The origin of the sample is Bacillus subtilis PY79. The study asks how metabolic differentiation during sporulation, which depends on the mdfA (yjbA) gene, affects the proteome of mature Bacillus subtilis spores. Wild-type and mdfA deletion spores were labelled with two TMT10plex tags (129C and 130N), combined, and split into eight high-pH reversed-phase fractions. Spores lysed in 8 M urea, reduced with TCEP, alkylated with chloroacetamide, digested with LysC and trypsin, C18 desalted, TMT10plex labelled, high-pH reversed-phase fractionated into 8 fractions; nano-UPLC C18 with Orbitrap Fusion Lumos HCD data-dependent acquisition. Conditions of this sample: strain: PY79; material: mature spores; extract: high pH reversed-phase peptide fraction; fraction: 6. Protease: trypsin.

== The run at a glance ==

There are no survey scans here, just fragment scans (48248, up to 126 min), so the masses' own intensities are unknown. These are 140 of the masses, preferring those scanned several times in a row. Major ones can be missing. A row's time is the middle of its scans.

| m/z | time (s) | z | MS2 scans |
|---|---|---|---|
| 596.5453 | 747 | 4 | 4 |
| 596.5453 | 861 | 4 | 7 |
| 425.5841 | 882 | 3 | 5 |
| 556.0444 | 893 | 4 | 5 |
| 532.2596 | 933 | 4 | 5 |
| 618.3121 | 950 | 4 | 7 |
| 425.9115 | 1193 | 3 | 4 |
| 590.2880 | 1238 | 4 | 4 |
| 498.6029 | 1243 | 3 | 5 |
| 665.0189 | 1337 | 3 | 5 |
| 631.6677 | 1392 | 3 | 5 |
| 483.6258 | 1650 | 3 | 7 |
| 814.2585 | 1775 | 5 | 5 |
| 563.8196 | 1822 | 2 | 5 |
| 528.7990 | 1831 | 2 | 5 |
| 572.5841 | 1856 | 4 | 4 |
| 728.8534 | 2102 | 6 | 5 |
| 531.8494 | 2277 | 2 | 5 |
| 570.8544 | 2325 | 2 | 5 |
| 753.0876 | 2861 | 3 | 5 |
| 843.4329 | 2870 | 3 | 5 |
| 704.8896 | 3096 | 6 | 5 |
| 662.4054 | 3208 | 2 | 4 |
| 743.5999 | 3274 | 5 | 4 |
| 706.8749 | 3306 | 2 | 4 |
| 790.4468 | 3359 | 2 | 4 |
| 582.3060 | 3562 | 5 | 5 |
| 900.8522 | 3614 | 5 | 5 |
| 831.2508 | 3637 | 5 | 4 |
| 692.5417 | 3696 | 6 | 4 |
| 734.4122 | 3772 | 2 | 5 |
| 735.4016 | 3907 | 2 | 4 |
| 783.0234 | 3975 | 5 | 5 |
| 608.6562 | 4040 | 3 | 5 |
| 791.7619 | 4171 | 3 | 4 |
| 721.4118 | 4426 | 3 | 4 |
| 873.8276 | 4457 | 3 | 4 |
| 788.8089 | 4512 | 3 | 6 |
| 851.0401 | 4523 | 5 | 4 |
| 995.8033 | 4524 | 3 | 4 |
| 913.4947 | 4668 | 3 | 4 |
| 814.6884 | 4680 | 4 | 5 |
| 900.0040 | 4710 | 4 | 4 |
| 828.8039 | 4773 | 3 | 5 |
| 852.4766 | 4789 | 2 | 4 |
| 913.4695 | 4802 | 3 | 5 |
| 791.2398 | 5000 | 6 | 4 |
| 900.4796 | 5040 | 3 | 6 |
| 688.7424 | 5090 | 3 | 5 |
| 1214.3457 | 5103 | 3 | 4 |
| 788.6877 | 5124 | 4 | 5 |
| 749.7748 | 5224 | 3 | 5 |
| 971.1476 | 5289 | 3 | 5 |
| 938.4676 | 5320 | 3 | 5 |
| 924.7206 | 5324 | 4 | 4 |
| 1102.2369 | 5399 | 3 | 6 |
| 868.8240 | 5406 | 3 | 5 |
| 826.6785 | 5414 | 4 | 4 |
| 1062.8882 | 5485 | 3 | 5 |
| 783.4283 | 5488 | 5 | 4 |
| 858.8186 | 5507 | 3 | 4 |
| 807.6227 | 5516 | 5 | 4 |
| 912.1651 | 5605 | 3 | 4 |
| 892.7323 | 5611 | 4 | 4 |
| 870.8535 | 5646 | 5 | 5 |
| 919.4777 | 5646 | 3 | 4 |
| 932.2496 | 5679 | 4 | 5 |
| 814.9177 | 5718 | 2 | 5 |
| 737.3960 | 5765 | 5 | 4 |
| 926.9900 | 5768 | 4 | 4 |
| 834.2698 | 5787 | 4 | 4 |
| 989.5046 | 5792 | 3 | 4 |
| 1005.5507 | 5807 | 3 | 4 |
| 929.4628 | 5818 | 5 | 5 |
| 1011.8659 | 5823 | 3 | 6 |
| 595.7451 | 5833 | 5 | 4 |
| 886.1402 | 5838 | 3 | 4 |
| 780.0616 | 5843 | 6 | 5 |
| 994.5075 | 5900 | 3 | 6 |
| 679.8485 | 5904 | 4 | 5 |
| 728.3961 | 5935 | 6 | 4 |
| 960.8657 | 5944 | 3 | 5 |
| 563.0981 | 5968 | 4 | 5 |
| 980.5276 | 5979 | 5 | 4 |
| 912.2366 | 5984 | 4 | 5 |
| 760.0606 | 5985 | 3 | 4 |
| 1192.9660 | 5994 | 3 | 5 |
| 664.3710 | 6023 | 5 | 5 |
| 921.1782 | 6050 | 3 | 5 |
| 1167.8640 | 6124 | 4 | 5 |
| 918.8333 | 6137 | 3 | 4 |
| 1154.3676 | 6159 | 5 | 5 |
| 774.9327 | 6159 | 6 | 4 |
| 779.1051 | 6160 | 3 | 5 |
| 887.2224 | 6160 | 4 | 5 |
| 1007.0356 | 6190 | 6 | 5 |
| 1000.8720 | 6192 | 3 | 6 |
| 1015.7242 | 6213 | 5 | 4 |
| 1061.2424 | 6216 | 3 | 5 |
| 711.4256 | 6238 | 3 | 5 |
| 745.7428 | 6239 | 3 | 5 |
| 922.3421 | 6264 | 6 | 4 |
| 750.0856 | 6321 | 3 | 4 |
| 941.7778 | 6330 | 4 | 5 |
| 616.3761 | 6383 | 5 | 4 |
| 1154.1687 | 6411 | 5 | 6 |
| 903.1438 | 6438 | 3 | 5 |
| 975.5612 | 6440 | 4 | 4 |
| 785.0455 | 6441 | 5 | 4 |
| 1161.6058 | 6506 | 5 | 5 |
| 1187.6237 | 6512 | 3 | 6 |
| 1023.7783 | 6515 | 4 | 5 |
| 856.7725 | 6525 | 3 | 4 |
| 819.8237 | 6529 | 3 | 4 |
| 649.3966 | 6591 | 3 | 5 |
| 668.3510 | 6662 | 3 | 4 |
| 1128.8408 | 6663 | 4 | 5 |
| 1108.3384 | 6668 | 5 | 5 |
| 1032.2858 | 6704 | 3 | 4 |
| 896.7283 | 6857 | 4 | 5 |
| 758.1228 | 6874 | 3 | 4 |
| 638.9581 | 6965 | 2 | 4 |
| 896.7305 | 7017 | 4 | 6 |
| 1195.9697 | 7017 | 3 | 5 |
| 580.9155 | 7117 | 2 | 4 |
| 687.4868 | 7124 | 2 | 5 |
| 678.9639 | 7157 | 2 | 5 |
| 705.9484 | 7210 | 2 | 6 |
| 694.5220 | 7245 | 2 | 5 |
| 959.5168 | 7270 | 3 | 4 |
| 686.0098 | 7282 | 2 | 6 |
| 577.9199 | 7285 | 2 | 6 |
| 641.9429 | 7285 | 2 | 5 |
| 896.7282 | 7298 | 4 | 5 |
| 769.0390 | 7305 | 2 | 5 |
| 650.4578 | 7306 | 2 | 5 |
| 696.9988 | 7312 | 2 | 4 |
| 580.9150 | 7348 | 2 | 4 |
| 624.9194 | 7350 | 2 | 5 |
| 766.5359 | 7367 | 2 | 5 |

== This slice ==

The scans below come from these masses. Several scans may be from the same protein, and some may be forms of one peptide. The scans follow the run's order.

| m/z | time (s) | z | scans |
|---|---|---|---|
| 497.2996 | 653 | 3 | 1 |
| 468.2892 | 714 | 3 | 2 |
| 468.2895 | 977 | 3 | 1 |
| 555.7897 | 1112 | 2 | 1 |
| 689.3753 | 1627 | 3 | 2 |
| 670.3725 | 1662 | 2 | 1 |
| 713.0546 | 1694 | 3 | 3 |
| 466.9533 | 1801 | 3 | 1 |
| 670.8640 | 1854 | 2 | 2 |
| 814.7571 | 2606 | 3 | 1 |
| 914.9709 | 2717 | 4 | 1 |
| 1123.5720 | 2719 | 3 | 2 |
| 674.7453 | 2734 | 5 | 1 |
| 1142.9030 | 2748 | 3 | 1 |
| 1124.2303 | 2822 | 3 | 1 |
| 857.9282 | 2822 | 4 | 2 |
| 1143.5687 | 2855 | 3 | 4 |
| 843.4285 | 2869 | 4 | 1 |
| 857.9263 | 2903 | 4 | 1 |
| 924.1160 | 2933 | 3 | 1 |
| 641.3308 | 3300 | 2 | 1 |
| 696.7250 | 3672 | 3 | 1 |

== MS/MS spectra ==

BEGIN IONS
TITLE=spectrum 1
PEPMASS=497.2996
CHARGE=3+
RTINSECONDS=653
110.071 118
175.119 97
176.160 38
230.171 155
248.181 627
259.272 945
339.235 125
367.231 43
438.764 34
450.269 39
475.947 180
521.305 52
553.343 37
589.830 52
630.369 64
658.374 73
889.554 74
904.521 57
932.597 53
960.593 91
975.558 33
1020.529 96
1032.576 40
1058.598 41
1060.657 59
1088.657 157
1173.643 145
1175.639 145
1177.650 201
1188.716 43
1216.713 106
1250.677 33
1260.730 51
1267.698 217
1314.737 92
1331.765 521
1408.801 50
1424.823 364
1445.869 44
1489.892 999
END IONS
Labelled peaks: 175.119 [y1], 230.171 [cleaved tag], 889.554 [b4], 932.597 [a5], 960.593 [b5], 1060.657 [a6], 1088.657 [b6], 1188.716 [a7], 1216.713 [b7], 1489.892 [precursor]
Suggested sequence: (+229.16)-SK(+229.16)TNAQQVR, 70%; another sequence or form, 30%

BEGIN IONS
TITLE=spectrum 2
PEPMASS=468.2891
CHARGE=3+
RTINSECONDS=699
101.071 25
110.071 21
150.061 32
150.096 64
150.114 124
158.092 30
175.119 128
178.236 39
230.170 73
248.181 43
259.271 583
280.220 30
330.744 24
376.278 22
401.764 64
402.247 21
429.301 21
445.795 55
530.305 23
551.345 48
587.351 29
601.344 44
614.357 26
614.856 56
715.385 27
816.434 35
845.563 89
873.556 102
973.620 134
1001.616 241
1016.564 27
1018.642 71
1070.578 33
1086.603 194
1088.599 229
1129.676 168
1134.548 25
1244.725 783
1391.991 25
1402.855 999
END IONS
Labelled peaks: 101.071 [immonium Q], 158.092 [y1-NH3], 175.119 [y1], 230.170 [cleaved tag], 401.764 [b3++], 402.247 [y3], 530.305 [y4], 601.344 [y5], 715.385 [y6], 816.434 [y7], 845.563 [a4], 873.556 [b4], 973.620 [a5], 1001.616 [b5], 1129.676 [b6], 1402.855 [precursor]
Suggested sequence: (+229.16)-K(+229.16)TNAQQVR, 99%

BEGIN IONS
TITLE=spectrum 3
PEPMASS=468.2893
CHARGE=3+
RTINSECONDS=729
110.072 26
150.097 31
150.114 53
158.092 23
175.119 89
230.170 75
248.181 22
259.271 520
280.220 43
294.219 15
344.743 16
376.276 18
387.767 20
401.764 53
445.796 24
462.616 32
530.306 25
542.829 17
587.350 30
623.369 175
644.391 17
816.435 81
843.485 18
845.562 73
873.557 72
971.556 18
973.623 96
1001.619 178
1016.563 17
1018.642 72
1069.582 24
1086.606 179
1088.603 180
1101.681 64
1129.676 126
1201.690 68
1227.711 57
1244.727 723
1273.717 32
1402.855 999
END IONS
Same precursor as scan 2. Shared peaks include that scan's b3++, b4, b5, b6, y1, y4 and y7.
Labelled peaks: 158.092 [y1-NH3], 175.119 [y1], 230.170 [cleaved tag], 294.219 [b1++], 344.743 [b2++], 401.764 [b3++], 462.616 [precursor-NH3+++], 530.306 [y4], 816.435 [y7], 845.562 [a4], 873.557 [b4], 973.623 [a5], 1001.619 [b5], 1101.681 [a6], 1129.676 [b6], 1402.855 [precursor]
Suggested sequence: (+229.16)-K(+229.16)TNAQQVR, 99%

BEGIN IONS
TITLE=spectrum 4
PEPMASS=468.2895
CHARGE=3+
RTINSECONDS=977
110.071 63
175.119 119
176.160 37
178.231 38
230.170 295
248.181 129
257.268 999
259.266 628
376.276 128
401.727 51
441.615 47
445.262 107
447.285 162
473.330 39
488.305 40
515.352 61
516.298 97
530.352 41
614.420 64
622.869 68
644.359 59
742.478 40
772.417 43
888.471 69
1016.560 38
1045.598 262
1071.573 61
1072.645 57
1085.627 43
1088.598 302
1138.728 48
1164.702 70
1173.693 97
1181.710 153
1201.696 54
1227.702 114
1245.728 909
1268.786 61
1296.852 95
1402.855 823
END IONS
Labelled peaks: 230.170 [cleaved tag], 376.276 [y1], 445.262 [b2], 488.305 [a3], 515.352 [y2-NH3], 516.298 [b3], 614.420 [y3-NH3], 644.359 [b4], 742.478 [y4-NH3], 772.417 [b5], 1072.645 [y7], 1402.855 [precursor]
Suggested sequence: (+229.16)-TNAQQVRK(+229.16), 90%

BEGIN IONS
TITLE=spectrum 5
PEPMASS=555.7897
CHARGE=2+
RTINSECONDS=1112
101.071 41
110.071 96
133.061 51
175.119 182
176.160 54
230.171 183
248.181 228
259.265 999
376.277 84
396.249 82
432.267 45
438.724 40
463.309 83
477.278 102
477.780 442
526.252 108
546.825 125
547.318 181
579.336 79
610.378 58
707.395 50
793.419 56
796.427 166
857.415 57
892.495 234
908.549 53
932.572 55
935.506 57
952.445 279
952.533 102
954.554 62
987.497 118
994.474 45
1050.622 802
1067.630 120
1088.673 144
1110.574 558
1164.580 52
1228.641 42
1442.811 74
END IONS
Labelled peaks: 101.071 [immonium Q], 175.119 [y1], 230.171 [cleaved tag], 432.267 [b2], 579.336 [b3], 707.395 [b4], 1110.574 [precursor]
Suggested sequence: (+229.16)-TTFQNDR, 90%

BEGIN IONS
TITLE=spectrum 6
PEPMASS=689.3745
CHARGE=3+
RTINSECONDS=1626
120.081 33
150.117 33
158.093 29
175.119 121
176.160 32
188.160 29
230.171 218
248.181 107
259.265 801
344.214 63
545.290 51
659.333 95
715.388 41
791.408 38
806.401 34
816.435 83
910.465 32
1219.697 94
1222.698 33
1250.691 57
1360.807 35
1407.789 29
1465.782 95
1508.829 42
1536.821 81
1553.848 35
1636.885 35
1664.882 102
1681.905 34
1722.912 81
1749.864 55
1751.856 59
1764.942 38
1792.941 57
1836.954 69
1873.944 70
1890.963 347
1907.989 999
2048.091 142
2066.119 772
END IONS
Against scan 3, the neutral mass is about 663.26 Da heavier. Shared peaks include that scan's y1 and y7. Moved by the same mass: scan 3's b4 to 1536.821 (b10 here), b5 to 1664.882 (b11 here), b6 to 1792.941 (b12 here).
Labelled peaks: 120.081 [immonium F], 158.093 [y1-NH3], 175.119 [y1], 230.171 [cleaved tag], 344.214 [b1], 545.290 [b3], 659.333 [b4], 715.388 [y6], 806.401 [b5], 816.435 [y7], 1222.698 [a7], 1250.691 [b7], 1407.789 [y10], 1465.782 [b9], 1508.829 [a10], 1536.821 [b10], 1636.885 [a11], 1664.882 [b11], 1722.912 [y13], 1764.942 [a12], 1792.941 [b12], 2066.119 [precursor]
Suggested sequence: (+229.16)-NSNNFSK(+229.16)TNAQQVR, 99%

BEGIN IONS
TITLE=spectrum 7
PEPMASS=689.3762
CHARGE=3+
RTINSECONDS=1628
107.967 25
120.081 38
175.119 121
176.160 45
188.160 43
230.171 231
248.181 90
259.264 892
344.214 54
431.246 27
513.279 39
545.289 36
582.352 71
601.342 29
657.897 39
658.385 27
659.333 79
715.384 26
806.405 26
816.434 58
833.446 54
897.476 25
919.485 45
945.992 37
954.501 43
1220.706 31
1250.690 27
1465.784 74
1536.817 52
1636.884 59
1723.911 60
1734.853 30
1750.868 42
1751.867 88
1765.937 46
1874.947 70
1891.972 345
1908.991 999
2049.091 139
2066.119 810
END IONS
Same precursor as scan 6 and at about the same time. Recurring here: scan 6's b4, b5, b7, b9, b10, y1, y6 and y7.
Labelled peaks: 120.081 [immonium F], 175.119 [y1], 230.171 [cleaved tag], 344.214 [b1], 431.246 [b2], 513.279 [y4-NH3], 545.289 [b3], 601.342 [y5], 659.333 [b4], 715.384 [y6], 806.405 [b5], 816.434 [y7], 1250.690 [b7], 1465.784 [b9], 1536.817 [b10], 2066.119 [precursor]
Suggested sequence: (+229.16)-NSNNFSK(+229.16)TNAQQVR, 99%

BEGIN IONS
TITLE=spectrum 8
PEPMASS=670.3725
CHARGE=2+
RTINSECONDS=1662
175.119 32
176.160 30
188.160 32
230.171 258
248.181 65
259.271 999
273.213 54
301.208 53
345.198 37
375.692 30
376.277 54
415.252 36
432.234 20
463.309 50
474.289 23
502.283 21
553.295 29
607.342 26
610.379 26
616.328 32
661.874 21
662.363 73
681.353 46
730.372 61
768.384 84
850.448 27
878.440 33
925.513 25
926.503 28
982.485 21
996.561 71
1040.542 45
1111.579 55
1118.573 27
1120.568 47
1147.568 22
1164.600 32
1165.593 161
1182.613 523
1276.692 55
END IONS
Labelled peaks: 230.171 [cleaved tag], 273.213 [a1], 301.208 [b1], 376.277 [y1], 415.252 [b2], 463.309 [y2], 474.289 [a3], 502.283 [b3], 610.379 [y3], 616.328 [b4], 730.372 [b5]
Suggested sequence: (+229.16)-ANSNNFSK(+229.16), 90%

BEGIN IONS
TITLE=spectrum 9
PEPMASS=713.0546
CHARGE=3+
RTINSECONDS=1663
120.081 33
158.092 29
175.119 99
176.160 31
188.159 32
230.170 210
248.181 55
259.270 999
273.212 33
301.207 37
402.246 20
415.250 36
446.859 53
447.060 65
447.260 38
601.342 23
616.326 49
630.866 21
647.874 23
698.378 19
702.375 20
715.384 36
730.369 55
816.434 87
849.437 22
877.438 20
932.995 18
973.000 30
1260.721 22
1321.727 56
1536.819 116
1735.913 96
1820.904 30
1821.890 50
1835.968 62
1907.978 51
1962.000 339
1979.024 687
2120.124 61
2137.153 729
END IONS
Relative to scan 7, the neutral mass is about 71.04 Da heavier. Recurring here: scan 7's y1, y5, y6 and y7. Shifted by that mass: scan 7's b1 to 415.250 (b2 here), b3 to 616.326 (b4 here), b4 to 730.369 (b5 here), b5 to 877.438 (b6 here), b7 to 1321.727 (b8 here).
Labelled peaks: 120.081 [immonium F], 158.092 [y1-NH3], 175.119 [y1], 230.170 [cleaved tag], 273.212 [a1], 301.207 [b1], 402.246 [y3], 415.250 [b2], 601.342 [y5], 616.326 [b4], 630.866 [y9++], 702.375 [a5], 715.384 [y6], 730.369 [b5], 816.434 [y7], 849.437 [a6], 877.438 [b6], 1260.721 [y9], 1321.727 [b8], 1536.819 [b10], 1735.913 [b12], 2137.153 [precursor]
Suggested sequence: (+229.16)-ANSNNFSK(+229.16)TNAQQVR, 99%

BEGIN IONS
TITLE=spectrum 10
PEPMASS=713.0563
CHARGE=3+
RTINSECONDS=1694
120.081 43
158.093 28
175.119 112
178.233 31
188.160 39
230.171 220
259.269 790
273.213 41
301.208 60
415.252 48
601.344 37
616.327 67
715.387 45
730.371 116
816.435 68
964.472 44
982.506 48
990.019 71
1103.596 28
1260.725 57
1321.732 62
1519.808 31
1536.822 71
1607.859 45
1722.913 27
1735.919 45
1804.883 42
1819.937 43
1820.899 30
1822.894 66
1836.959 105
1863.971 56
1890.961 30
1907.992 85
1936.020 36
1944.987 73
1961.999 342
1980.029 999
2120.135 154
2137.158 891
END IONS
Same precursor as scan 9. Shared peaks include that scan's b8, b10, b12, y1, y5, y6, y7 and y9.
Labelled peaks: 120.081 [immonium F], 158.093 [y1-NH3], 175.119 [y1], 230.171 [cleaved tag], 273.213 [a1], 301.208 [b1], 415.252 [b2], 601.344 [y5], 616.327 [b4], 715.387 [y6], 730.371 [b5], 816.435 [y7], 964.472 [b7], 1260.725 [y9], 1321.732 [b8], 1519.808 [b10-NH3], 1536.822 [b10], 1607.859 [b11], 1722.913 [y13], 1735.919 [b12], 1819.937 [y14-NH3], 1836.959 [y14], 1863.971 [b13], 2137.158 [precursor]
Suggested sequence: (+229.16)-ANSNNFSK(+229.16)TNAQQVR, 99%

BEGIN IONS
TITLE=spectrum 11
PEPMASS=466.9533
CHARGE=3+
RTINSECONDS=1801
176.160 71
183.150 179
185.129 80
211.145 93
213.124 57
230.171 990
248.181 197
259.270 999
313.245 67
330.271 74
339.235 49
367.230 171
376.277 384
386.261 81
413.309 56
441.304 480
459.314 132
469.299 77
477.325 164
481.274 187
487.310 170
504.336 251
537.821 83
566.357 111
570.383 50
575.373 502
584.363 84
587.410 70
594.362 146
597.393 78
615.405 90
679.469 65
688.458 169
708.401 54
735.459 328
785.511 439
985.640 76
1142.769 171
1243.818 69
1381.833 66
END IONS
Labelled peaks: 230.171 [cleaved tag], 339.235 [a1], 367.230 [b1], 376.277 [y1], 459.314 [y2-H2O], 477.325 [y2], 481.274 [b2], 566.357 [a3], 594.362 [b3], 708.401 [b4]
Suggested sequence: (+229.16)-HNINTITK(+229.16), 99%

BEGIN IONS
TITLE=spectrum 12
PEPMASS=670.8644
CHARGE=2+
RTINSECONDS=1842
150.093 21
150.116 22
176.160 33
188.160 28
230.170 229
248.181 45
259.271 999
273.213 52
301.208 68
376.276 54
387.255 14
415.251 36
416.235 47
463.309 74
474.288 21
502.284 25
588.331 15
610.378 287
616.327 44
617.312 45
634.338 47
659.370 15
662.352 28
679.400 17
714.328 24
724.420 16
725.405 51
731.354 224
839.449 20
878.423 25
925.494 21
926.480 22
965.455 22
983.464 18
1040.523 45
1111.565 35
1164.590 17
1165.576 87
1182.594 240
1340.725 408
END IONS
Relative to scan 8, the neutral mass is about 0.98 Da heavier. Recurring here: scan 8's b1, b2, b3, b4, y1, y2 and y3. Moved by the same mass: that scan's b5 to 731.354.
Labelled peaks: 230.170 [cleaved tag], 273.213 [a1], 301.208 [b1], 376.276 [y1], 387.255 [a2], 415.251 [b2], 463.309 [y2], 474.288 [a3], 502.284 [b3], 588.331 [a4], 610.378 [y3], 616.327 [b4], 662.352 [precursor-NH3++], 714.328 [b5-NH3], 725.405 [y4], 731.354 [b5], 839.449 [y5], 878.423 [b6], 926.480 [y6], 965.455 [b7], 1040.523 [y7], 1340.725 [precursor]
Suggested sequence: (+229.16)-ANSNN(+0.98)FSK(+229.16), 90%; (+229.16)-ANSN(+0.98)NFSK(+229.16), 10%

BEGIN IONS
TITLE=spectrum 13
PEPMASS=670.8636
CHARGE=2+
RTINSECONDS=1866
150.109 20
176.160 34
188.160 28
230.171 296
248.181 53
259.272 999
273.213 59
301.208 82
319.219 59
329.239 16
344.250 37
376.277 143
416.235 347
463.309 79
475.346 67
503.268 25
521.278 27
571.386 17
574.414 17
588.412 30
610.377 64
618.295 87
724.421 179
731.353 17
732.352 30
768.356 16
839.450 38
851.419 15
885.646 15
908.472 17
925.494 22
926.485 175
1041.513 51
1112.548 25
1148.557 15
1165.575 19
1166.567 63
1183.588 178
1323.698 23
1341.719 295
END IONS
The same precursor as scan 12 and at about the same time. A modification may sit on another residue here, which would move the fragments between the two sites. Recurring here: scan 12's b1, b5, y1, y2 and y3.
Labelled peaks: 230.171 [cleaved tag], 273.213 [a1], 301.208 [b1], 376.277 [y1], 416.235 [b2], 463.309 [y2], 503.268 [b3], 610.377 [y3], 724.421 [y4], 731.353 [b5], 908.472 [y6-NH3], 925.494 [y6]
Suggested sequence: (+229.16)-AN(+0.98)SNNFSK(+229.16), 99%

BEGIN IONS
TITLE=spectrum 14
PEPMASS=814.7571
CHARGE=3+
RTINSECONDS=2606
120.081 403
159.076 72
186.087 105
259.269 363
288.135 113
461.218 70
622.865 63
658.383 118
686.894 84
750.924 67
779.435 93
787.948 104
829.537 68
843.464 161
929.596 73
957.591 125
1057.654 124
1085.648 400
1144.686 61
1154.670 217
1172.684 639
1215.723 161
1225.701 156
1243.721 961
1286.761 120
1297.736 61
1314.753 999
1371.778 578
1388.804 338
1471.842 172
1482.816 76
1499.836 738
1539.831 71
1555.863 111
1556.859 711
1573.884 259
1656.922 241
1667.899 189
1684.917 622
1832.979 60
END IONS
Labelled peaks: 120.081 [immonium F], 159.076 [y2-H2O], 186.087 [int. GQ], 461.218 [int. QGQF], 829.537 [b3], 929.596 [a4], 957.591 [b4], 1057.654 [a5], 1085.648 [b5], 1144.686 [a6], 1154.670 [b6-H2O], 1172.684 [b6], 1215.723 [a7], 1225.701 [b7-H2O], 1243.721 [b7], 1286.761 [a8], 1297.736 [b8-NH3], 1314.753 [b8], 1371.778 [b9], 1471.842 [a10], 1482.816 [b10-NH3], 1499.836 [b10], 1539.831 [b11-NH3], 1556.859 [b11], 1656.922 [a12], 1667.899 [b12-NH3], 1684.917 [b12]
Suggested sequence: (+229.16)-K(+229.16)QNQQSAAGQGQFGTEFAS, 85%; (+229.16)-QK(+229.16)NQQSAAGQGQFGTEFAS, 10%

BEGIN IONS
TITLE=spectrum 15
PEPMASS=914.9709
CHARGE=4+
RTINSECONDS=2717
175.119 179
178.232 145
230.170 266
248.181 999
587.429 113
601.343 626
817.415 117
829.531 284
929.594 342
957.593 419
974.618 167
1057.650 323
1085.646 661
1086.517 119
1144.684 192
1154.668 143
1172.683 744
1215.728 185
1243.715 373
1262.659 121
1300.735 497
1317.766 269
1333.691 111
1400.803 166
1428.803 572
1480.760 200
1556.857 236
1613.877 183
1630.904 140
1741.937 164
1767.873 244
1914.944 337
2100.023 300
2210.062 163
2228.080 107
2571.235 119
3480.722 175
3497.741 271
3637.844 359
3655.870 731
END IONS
Against scan 14, this peptide measures about 1214.61 Da heavier. Shared peaks include scan 14's b3, b4, b5, b6, b7 and b11.
Labelled peaks: 230.170 [cleaved tag], 587.429 [b1], 829.531 [b3], 929.594 [a4], 957.593 [b4], 1057.650 [a5], 1085.646 [b5], 1144.684 [a6], 1154.668 [b6-H2O], 1172.683 [b6], 1215.728 [a7], 1243.715 [b7], 1556.857 [b11]
Suggested sequence: (+229.16)-K(+229.16)QNQQSAAGQGQFGTEFASETNAQQVSK(+229.16), 75%; another sequence or form, 25%

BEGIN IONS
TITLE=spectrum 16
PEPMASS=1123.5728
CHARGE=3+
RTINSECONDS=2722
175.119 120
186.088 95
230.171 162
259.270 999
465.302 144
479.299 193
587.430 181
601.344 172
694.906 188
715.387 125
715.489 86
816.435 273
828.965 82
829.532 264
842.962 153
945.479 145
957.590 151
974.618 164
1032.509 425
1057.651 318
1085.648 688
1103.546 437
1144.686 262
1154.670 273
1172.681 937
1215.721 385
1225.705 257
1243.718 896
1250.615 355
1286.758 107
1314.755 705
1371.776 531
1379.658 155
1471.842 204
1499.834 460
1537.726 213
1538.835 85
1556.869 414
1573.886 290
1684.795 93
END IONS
Relative to scan 14, this peptide measures about 926.45 Da heavier. The peaks in common include that scan's b4, b5, b6, b7, b8, b9, b10 and b11.
Labelled peaks: 175.119 [y1], 186.088 [int. GQ], 230.171 [cleaved tag], 479.299 [b4++], 587.430 [b1], 601.344 [y5], 715.387 [y6], 715.489 [b2], 816.435 [y7], 829.532 [b3], 842.962 [b12++], 945.479 [y8], 957.590 [b4], 1032.509 [y9], 1057.651 [a5], 1085.648 [b5], 1103.546 [y10], 1144.686 [a6], 1154.670 [b6-H2O], 1172.681 [b6], 1215.721 [a7], 1225.705 [b7-H2O], 1243.718 [b7], 1250.615 [y11], 1286.758 [a8], 1314.755 [b8], 1371.776 [b9], 1379.658 [y12], 1471.842 [a10], 1499.834 [b10], 1537.726 [y14], 1538.835 [b11-H2O], 1556.869 [b11], 1684.795 [y15]
Suggested sequence: (+229.16)-K(+229.16)QNQQSAAGQGQFGTEFASETNAQQVR, 99%

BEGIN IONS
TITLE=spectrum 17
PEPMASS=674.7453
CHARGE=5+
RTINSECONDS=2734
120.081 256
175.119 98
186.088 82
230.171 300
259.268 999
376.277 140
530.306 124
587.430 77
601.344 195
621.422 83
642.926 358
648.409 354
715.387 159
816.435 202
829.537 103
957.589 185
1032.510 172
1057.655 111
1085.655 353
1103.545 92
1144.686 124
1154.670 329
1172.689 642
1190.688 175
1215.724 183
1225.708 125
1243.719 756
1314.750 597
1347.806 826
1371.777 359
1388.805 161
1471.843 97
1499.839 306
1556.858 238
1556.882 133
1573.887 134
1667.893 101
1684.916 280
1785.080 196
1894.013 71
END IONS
Labelled peaks: 120.081 [immonium F], 175.119 [y1], 186.088 [int. GQ], 230.171 [cleaved tag], 530.306 [y4], 587.430 [b1], 601.344 [y5], 715.387 [y6], 816.435 [y7], 829.537 [b3], 957.589 [b4], 1032.510 [y9], 1057.655 [a5], 1085.655 [b5], 1103.545 [y10], 1144.686 [a6], 1154.670 [b6-H2O], 1172.689 [b6], 1215.724 [a7], 1225.708 [b7-H2O], 1243.719 [b7], 1314.750 [b8], 1371.777 [b9], 1471.843 [a10], 1499.839 [b10], 1556.858 [b11], 1667.893 [b12-NH3], 1684.916 [b12]
Suggested sequence: (+229.16)-K(+229.16)QNQQSAAGQGQFGTEFASETNAQQVR with an M+1 precursor, 90%

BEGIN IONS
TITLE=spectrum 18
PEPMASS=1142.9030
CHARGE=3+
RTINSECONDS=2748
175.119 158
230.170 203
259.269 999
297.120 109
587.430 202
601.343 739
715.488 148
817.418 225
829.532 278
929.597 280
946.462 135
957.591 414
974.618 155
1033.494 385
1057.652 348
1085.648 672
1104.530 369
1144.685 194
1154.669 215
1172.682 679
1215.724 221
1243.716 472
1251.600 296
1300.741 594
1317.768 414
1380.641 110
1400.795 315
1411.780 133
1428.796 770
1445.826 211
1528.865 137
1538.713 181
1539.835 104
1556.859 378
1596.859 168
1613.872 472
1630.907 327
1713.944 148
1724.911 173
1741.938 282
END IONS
Labelled peaks: 175.119 [y1], 230.170 [cleaved tag], 587.430 [b1], 601.343 [y5], 715.488 [b2], 817.418 [y7], 829.532 [b3], 929.597 [a4], 946.462 [y8], 957.591 [b4], 1033.494 [y9], 1057.652 [a5], 1085.648 [b5], 1104.530 [y10], 1144.685 [a6], 1154.669 [b6-H2O], 1172.682 [b6], 1215.724 [a7], 1243.716 [b7], 1251.600 [y11], 1300.741 [b8], 1380.641 [y12], 1411.780 [b9-NH3], 1428.796 [b9], 1528.865 [a10], 1538.713 [y14], 1539.835 [b10-NH3], 1556.859 [b10], 1596.859 [b11-NH3], 1613.872 [b11], 1713.944 [a12], 1724.911 [b12-NH3], 1741.938 [b12]
Suggested sequence: (+229.16)-K(+229.16)QNQQSAGQQGQFGTEFASETDAQQVR, 99%

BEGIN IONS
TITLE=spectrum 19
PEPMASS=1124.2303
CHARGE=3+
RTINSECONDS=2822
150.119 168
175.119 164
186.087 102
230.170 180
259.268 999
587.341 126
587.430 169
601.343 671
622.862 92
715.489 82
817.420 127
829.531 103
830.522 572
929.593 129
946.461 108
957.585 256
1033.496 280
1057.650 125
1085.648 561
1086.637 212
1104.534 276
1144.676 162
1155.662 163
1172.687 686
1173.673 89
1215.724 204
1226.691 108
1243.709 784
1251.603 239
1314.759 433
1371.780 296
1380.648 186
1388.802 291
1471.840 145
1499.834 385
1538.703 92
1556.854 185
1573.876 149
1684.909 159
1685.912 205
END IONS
Labelled peaks: 175.119 [y1], 186.087 [int. GQ], 230.170 [cleaved tag], 587.430 [b1], 601.343 [y5], 715.489 [b2], 817.420 [y7], 829.531 [b3], 929.593 [a4], 946.461 [y8], 957.585 [b4], 1033.496 [y9], 1057.650 [a5], 1085.648 [b5], 1104.534 [y10], 1155.662 [b6-NH3], 1172.687 [b6], 1215.724 [a7], 1226.691 [b7-NH3], 1243.709 [b7], 1251.603 [y11], 1314.759 [b8], 1371.780 [b9], 1380.648 [y12], 1471.840 [a10], 1499.834 [b10], 1538.703 [y14], 1556.854 [b11], 1684.909 [b12], 1685.912 [b12 isotope]
Suggested sequence: (+229.16)-K(+229.16)QNQQSAAGQGQFGTEFASETN(+0.98)AQQVR with an M+1 precursor, 75%; (+229.16)-K(+229.16)QNQQSAAGQGQFGTEFASETDAQQVR with an M+1 precursor, 5%; another sequence or form, 20%

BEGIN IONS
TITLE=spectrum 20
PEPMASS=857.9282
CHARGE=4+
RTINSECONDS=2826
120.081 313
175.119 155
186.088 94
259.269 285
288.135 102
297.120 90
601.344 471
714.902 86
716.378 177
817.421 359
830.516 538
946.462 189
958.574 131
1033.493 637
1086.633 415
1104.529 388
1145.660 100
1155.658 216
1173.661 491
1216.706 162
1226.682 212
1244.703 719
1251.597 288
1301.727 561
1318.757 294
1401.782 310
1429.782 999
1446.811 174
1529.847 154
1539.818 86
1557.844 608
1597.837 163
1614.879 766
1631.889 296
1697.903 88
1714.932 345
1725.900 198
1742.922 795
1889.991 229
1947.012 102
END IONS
Labelled peaks: 120.081 [immonium F], 175.119 [y1], 186.088 [int. GQ], 601.344 [y5], 817.421 [y7], 830.516 [b3], 946.462 [y8], 958.574 [b4], 1033.493 [y9], 1086.633 [b5], 1104.529 [y10], 1155.658 [b6-H2O], 1173.661 [b6], 1216.706 [a7], 1226.682 [b7-H2O], 1244.703 [b7], 1251.597 [y11], 1301.727 [b8], 1401.782 [a9], 1429.782 [b9], 1529.847 [a10], 1539.818 [b10-H2O], 1557.844 [b10], 1597.837 [b11-NH3], 1714.932 [a12], 1725.900 [b12-NH3], 1742.922 [b12], 1889.991 [b13], 1947.012 [b14]
Suggested sequence: (+229.16)-K(+229.16)QN(+0.98)QQSAGQQGQFGTEFASETDAQQVR with an M+1 precursor, 90%

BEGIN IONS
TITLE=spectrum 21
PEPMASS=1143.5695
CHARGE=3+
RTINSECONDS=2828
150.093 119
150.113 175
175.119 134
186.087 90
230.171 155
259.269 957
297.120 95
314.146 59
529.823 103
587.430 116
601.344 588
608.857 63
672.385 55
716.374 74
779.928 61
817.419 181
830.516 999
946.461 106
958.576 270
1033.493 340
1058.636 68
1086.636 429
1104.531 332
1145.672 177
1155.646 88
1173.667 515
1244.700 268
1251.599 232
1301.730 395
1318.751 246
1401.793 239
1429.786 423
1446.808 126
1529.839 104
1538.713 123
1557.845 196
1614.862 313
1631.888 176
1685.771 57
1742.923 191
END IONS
Labelled peaks: 175.119 [y1], 186.087 [int. GQ], 230.171 [cleaved tag], 314.146 [int. GQQ], 587.430 [b1], 601.344 [y5], 716.374 [y6], 817.419 [y7], 830.516 [b3], 946.461 [y8], 958.576 [b4], 1033.493 [y9], 1058.636 [a5], 1086.636 [b5], 1104.531 [y10], 1145.672 [a6], 1155.646 [b6-H2O], 1173.667 [b6], 1244.700 [b7], 1251.599 [y11], 1301.730 [b8], 1401.793 [a9], 1429.786 [b9], 1529.839 [a10], 1538.713 [y14], 1557.845 [b10], 1614.862 [b11], 1685.771 [y15], 1742.923 [b12]
Suggested sequence: (+229.16)-K(+229.16)QN(+0.98)QQSAGQQGQFGTEFASETDAQQVR with an M+1 precursor, 90%

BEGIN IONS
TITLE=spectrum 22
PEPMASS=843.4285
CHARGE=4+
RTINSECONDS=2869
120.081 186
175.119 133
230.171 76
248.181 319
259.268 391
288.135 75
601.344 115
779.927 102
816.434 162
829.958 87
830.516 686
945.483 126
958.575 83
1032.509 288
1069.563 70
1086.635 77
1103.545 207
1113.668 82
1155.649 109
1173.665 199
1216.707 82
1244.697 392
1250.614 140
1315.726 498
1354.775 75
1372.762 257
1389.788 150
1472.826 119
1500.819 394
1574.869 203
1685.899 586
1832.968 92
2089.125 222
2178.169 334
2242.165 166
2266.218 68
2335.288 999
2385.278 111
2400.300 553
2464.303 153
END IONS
Labelled peaks: 120.081 [immonium F], 175.119 [y1], 230.171 [cleaved tag], 601.344 [y5], 816.434 [y7], 830.516 [b3], 945.483 [y8], 958.575 [b4], 1032.509 [y9], 1086.635 [b5], 1103.545 [y10], 1155.649 [b6-H2O], 1173.665 [b6], 1216.707 [a7], 1244.697 [b7], 1250.614 [y11], 1372.762 [b9], 1472.826 [a10], 1500.819 [b10], 1685.899 [b12], 1832.968 [b13]
Suggested sequence: (+229.16)-K(+229.16)QN(+0.98)QQSAAGQGQFGTEFASETNAQQVR with an M+1 precursor, 90%

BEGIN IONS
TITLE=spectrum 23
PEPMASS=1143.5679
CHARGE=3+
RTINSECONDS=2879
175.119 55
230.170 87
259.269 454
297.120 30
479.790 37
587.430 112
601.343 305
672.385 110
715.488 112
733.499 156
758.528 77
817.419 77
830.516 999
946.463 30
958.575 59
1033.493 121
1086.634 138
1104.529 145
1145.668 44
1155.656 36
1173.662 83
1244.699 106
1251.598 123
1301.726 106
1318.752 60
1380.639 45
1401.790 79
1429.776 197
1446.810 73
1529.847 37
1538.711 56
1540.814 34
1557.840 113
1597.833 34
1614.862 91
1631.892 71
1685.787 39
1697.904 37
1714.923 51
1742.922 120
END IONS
Labelled peaks: 175.119 [y1], 230.170 [cleaved tag], 479.790 [b4++], 587.430 [b1], 601.343 [y5], 715.488 [b2], 817.419 [y7], 830.516 [b3], 946.463 [y8], 958.575 [b4], 1033.493 [y9], 1086.634 [b5], 1104.529 [y10], 1145.668 [a6], 1155.656 [b6-H2O], 1173.662 [b6], 1244.699 [b7], 1251.598 [y11], 1301.726 [b8], 1380.639 [y12], 1401.790 [a9], 1429.776 [b9], 1529.847 [a10], 1538.711 [y14], 1540.814 [b10-NH3], 1557.840 [b10], 1597.833 [b11-NH3], 1614.862 [b11], 1685.787 [y15], 1714.923 [a12], 1742.922 [b12]
Suggested sequence: (+229.16)-K(+229.16)QN(+0.98)QQSAGQQGQFGTEFASETDAQQVR with an M+1 precursor, 90%

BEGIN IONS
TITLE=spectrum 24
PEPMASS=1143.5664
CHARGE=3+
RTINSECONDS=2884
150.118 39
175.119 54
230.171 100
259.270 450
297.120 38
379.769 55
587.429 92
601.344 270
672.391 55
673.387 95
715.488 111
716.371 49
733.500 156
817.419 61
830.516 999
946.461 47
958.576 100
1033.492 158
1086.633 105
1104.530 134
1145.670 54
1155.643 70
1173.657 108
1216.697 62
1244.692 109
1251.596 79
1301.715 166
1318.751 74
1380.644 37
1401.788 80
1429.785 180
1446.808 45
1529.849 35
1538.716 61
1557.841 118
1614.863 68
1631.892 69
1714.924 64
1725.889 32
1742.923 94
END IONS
Labelled peaks: 175.119 [y1], 230.171 [cleaved tag], 587.429 [b1], 601.344 [y5], 715.488 [b2], 716.371 [y6], 817.419 [y7], 946.461 [y8], 958.576 [b4], 1033.492 [y9], 1086.633 [b5], 1104.530 [y10], 1145.670 [a6], 1173.657 [b6], 1244.692 [b7], 1251.596 [y11], 1301.715 [b8], 1380.644 [y12], 1401.788 [a9], 1429.785 [b9], 1529.849 [a10], 1538.716 [y14], 1557.841 [b10], 1614.863 [b11], 1714.924 [a12], 1725.889 [b12-NH3], 1742.923 [b12]
Suggested sequence: (+229.16)-K(+229.16)QNQ(+0.98)QSAGQQGQFGTEFASETDAQQVR with an M+1 precursor, 70%; (+229.16)-K(+229.16)QN(+0.98)QQSAGQQGQ(+0.98)FGTEFASETDAQQVR, 15%

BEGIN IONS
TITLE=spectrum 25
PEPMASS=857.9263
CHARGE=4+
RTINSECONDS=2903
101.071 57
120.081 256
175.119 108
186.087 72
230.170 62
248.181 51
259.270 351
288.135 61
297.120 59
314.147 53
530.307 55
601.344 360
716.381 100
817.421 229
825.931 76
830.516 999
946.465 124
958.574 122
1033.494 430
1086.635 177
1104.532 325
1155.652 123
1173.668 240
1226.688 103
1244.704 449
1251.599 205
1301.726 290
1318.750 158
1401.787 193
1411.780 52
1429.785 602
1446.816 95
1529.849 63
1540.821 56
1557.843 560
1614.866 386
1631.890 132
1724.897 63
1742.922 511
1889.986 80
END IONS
Labelled peaks: 101.071 [immonium Q], 120.081 [immonium F], 175.119 [y1], 186.087 [int. GQ], 230.170 [cleaved tag], 314.147 [int. GQQ], 530.307 [y4], 601.344 [y5], 817.421 [y7], 830.516 [b3], 946.465 [y8], 958.574 [b4], 1033.494 [y9], 1086.635 [b5], 1104.532 [y10], 1155.652 [b6-H2O], 1173.668 [b6], 1226.688 [b7-H2O], 1244.704 [b7], 1251.599 [y11], 1301.726 [b8], 1401.787 [a9], 1411.780 [b9-H2O], 1429.785 [b9], 1529.849 [a10], 1540.821 [b10-NH3], 1557.843 [b10], 1614.866 [b11], 1742.922 [b12], 1889.986 [b13]
Suggested sequence: (+229.16)-K(+229.16)QN(+0.98)QQSAGQQGQFGTEFASETDAQQVR with an M+1 precursor, 90%

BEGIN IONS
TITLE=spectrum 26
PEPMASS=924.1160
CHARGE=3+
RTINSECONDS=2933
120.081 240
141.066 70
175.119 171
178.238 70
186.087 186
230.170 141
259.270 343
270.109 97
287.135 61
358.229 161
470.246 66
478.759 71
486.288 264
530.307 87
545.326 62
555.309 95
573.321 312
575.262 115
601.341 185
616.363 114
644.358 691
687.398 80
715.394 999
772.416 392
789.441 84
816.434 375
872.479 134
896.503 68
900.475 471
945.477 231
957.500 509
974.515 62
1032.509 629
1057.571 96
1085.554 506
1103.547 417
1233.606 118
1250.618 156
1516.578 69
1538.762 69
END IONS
Labelled peaks: 120.081 [immonium F], 175.119 [y1], 186.087 [int. GQ], 230.170 [cleaved tag], 287.135 [int. QSA], 358.229 [b1], 486.288 [b2], 530.307 [y4], 545.326 [a3], 555.309 [b3-H2O], 573.321 [b3], 601.341 [y5], 616.363 [a4], 644.358 [b4], 687.398 [a5], 715.394 [b5], 772.416 [b6], 872.479 [a7], 900.475 [b7], 957.500 [b8], 1085.554 [b9]
Suggested sequence: (+229.16)-QQSAAGQGQFGTEFASETDAQQVR, 99%

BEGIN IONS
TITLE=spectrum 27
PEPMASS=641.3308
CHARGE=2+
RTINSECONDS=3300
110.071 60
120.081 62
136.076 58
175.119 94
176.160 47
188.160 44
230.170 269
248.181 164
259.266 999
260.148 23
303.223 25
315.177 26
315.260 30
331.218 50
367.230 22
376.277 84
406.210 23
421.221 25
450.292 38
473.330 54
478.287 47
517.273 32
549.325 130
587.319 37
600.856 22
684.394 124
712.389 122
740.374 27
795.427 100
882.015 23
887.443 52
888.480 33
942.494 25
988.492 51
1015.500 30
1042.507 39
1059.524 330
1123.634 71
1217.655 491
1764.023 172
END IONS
Labelled peaks: 120.081 [immonium F], 136.076 [immonium Y], 175.119 [y1], 230.170 [cleaved tag], 303.223 [a1], 331.218 [b1], 406.210 [y3-NH3], 450.292 [a2], 478.287 [b2], 549.325 [b3], 684.394 [a4], 712.389 [b4], 740.374 [y6-CH4SO], 795.427 [b5-CH4SO], 887.443 [y7-CH4SO], 942.494 [b6-CH4SO]
Suggested sequence: (+229.16)-TFAYM(+15.99)FTR, 80%; another sequence or form, 20%

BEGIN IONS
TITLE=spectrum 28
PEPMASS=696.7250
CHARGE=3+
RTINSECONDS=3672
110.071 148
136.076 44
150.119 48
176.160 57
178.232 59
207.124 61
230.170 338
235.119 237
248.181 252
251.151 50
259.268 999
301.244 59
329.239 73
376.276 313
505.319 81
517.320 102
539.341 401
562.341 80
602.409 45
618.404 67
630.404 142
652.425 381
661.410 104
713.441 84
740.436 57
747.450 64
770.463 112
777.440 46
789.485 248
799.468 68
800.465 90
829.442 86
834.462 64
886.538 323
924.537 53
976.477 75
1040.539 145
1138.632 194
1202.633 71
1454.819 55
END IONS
Labelled peaks: 110.071 [immonium H], 136.076 [immonium Y], 207.124 [int. PH-CO], 230.170 [cleaved tag], 235.119 [int. PH], 251.151 [int. HL], 301.244 [a1], 329.239 [b1], 376.276 [y1], 517.320 [b3], 539.341 [y2], 602.409 [a4], 630.404 [b4], 652.425 [y3], 713.441 [b5-CH4SO], 770.463 [b6-CH4SO], 777.440 [b5], 789.485 [y4], 834.462 [b6], 886.538 [y5], 924.537 [b8-CH4SO], 1138.632 [b10-CH4SO], 1202.633 [b10]
Suggested sequence: (+229.16)-VTSLM(+15.99)GPGVDPHLYK(+229.16), 99%

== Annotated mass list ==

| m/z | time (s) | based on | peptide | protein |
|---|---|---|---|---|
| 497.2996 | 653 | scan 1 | (+229.16)-SK(+229.16)TNAQQVR (uncertain) | sspE, if the peptide is right |
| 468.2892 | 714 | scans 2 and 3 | (+229.16)-K(+229.16)TNAQQVR | sspE (or a close relative) |
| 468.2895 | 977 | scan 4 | (+229.16)-TNAQQVRK(+229.16) | sspE (or a close relative) |
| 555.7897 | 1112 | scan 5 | (+229.16)-TTFQNDR | ecsB |
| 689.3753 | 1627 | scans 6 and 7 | (+229.16)-NSNNFSK(+229.16)TNAQQVR | sspE |
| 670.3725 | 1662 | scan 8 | (+229.16)-ANSNNFSK(+229.16) | sspE |
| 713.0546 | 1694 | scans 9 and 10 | (+229.16)-ANSNNFSK(+229.16)TNAQQVR | sspE |
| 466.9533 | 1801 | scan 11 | (+229.16)-HNINTITK(+229.16) | mntA |
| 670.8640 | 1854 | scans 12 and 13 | (+229.16)-AN(+0.98)SNNFSK(+229.16) | sspE |
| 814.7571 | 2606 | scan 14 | (+229.16)-K(+229.16)QNQQSAAGQGQFGTEFAS | sspE (or a close relative) |
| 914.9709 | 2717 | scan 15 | (+229.16)-K(+229.16)QNQQSAAGQGQFGTEFASETNAQQVSK(+229.16) (uncertain) | a variant or close relative of sspE, if the peptide is right |
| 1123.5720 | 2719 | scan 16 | (+229.16)-K(+229.16)QNQQSAAGQGQFGTEFASETNAQQVR | sspE |
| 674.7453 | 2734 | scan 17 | (+229.16)-K(+229.16)QNQQSAAGQGQFGTEFASETNAQQVR with an M+1 precursor | sspE |
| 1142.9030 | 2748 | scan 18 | (+229.16)-K(+229.16)QNQQSAGQQGQFGTEFASETDAQQVR | sspE |
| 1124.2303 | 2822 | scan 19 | (+229.16)-K(+229.16)QNQQSAAGQGQFGTEFASETN(+0.98)AQQVR with an M+1 precursor (uncertain) | sspE, if the peptide is right |
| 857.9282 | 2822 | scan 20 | (+229.16)-K(+229.16)QN(+0.98)QQSAGQQGQFGTEFASETDAQQVR with an M+1 precursor | sspE |
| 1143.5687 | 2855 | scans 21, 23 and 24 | (+229.16)-K(+229.16)QN(+0.98)QQSAGQQGQFGTEFASETDAQQVR with an M+1 precursor | sspE |
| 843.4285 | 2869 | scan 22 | (+229.16)-K(+229.16)QN(+0.98)QQSAAGQGQFGTEFASETNAQQVR with an M+1 precursor | sspE |
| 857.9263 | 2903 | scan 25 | (+229.16)-K(+229.16)QN(+0.98)QQSAGQQGQFGTEFASETDAQQVR with an M+1 precursor | sspE |
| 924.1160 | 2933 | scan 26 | (+229.16)-QQSAAGQGQFGTEFASETDAQQVR | sspE (or a close relative) |
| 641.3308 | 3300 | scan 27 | (+229.16)-TFAYM(+15.99)FTR (uncertain) | ecsB, if the peptide is right |
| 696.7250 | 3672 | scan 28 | (+229.16)-VTSLM(+15.99)GPGVDPHLYK(+229.16) | mntA |

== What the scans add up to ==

- Scans 2, 3, 4, 6, 7, 8, 9, 10, 12, 13, 14, 16, 17, 18, 20, 21, 22, 23, 24, 25 and 26: 9 peptides of Small, acid-soluble spore protein gamma-type (sspE, P07784). These scans cover residues 2-70 of its 84 residues. 4 of the peptides could also come from a close relative. Scans 1, 15 and 19 may belong here too.
- Scans 11 and 28: 2 peptides of Manganese-binding lipoprotein MntA (mntA, O34385). These scans cover residues 55-69 and 296-303 of its 306 residues.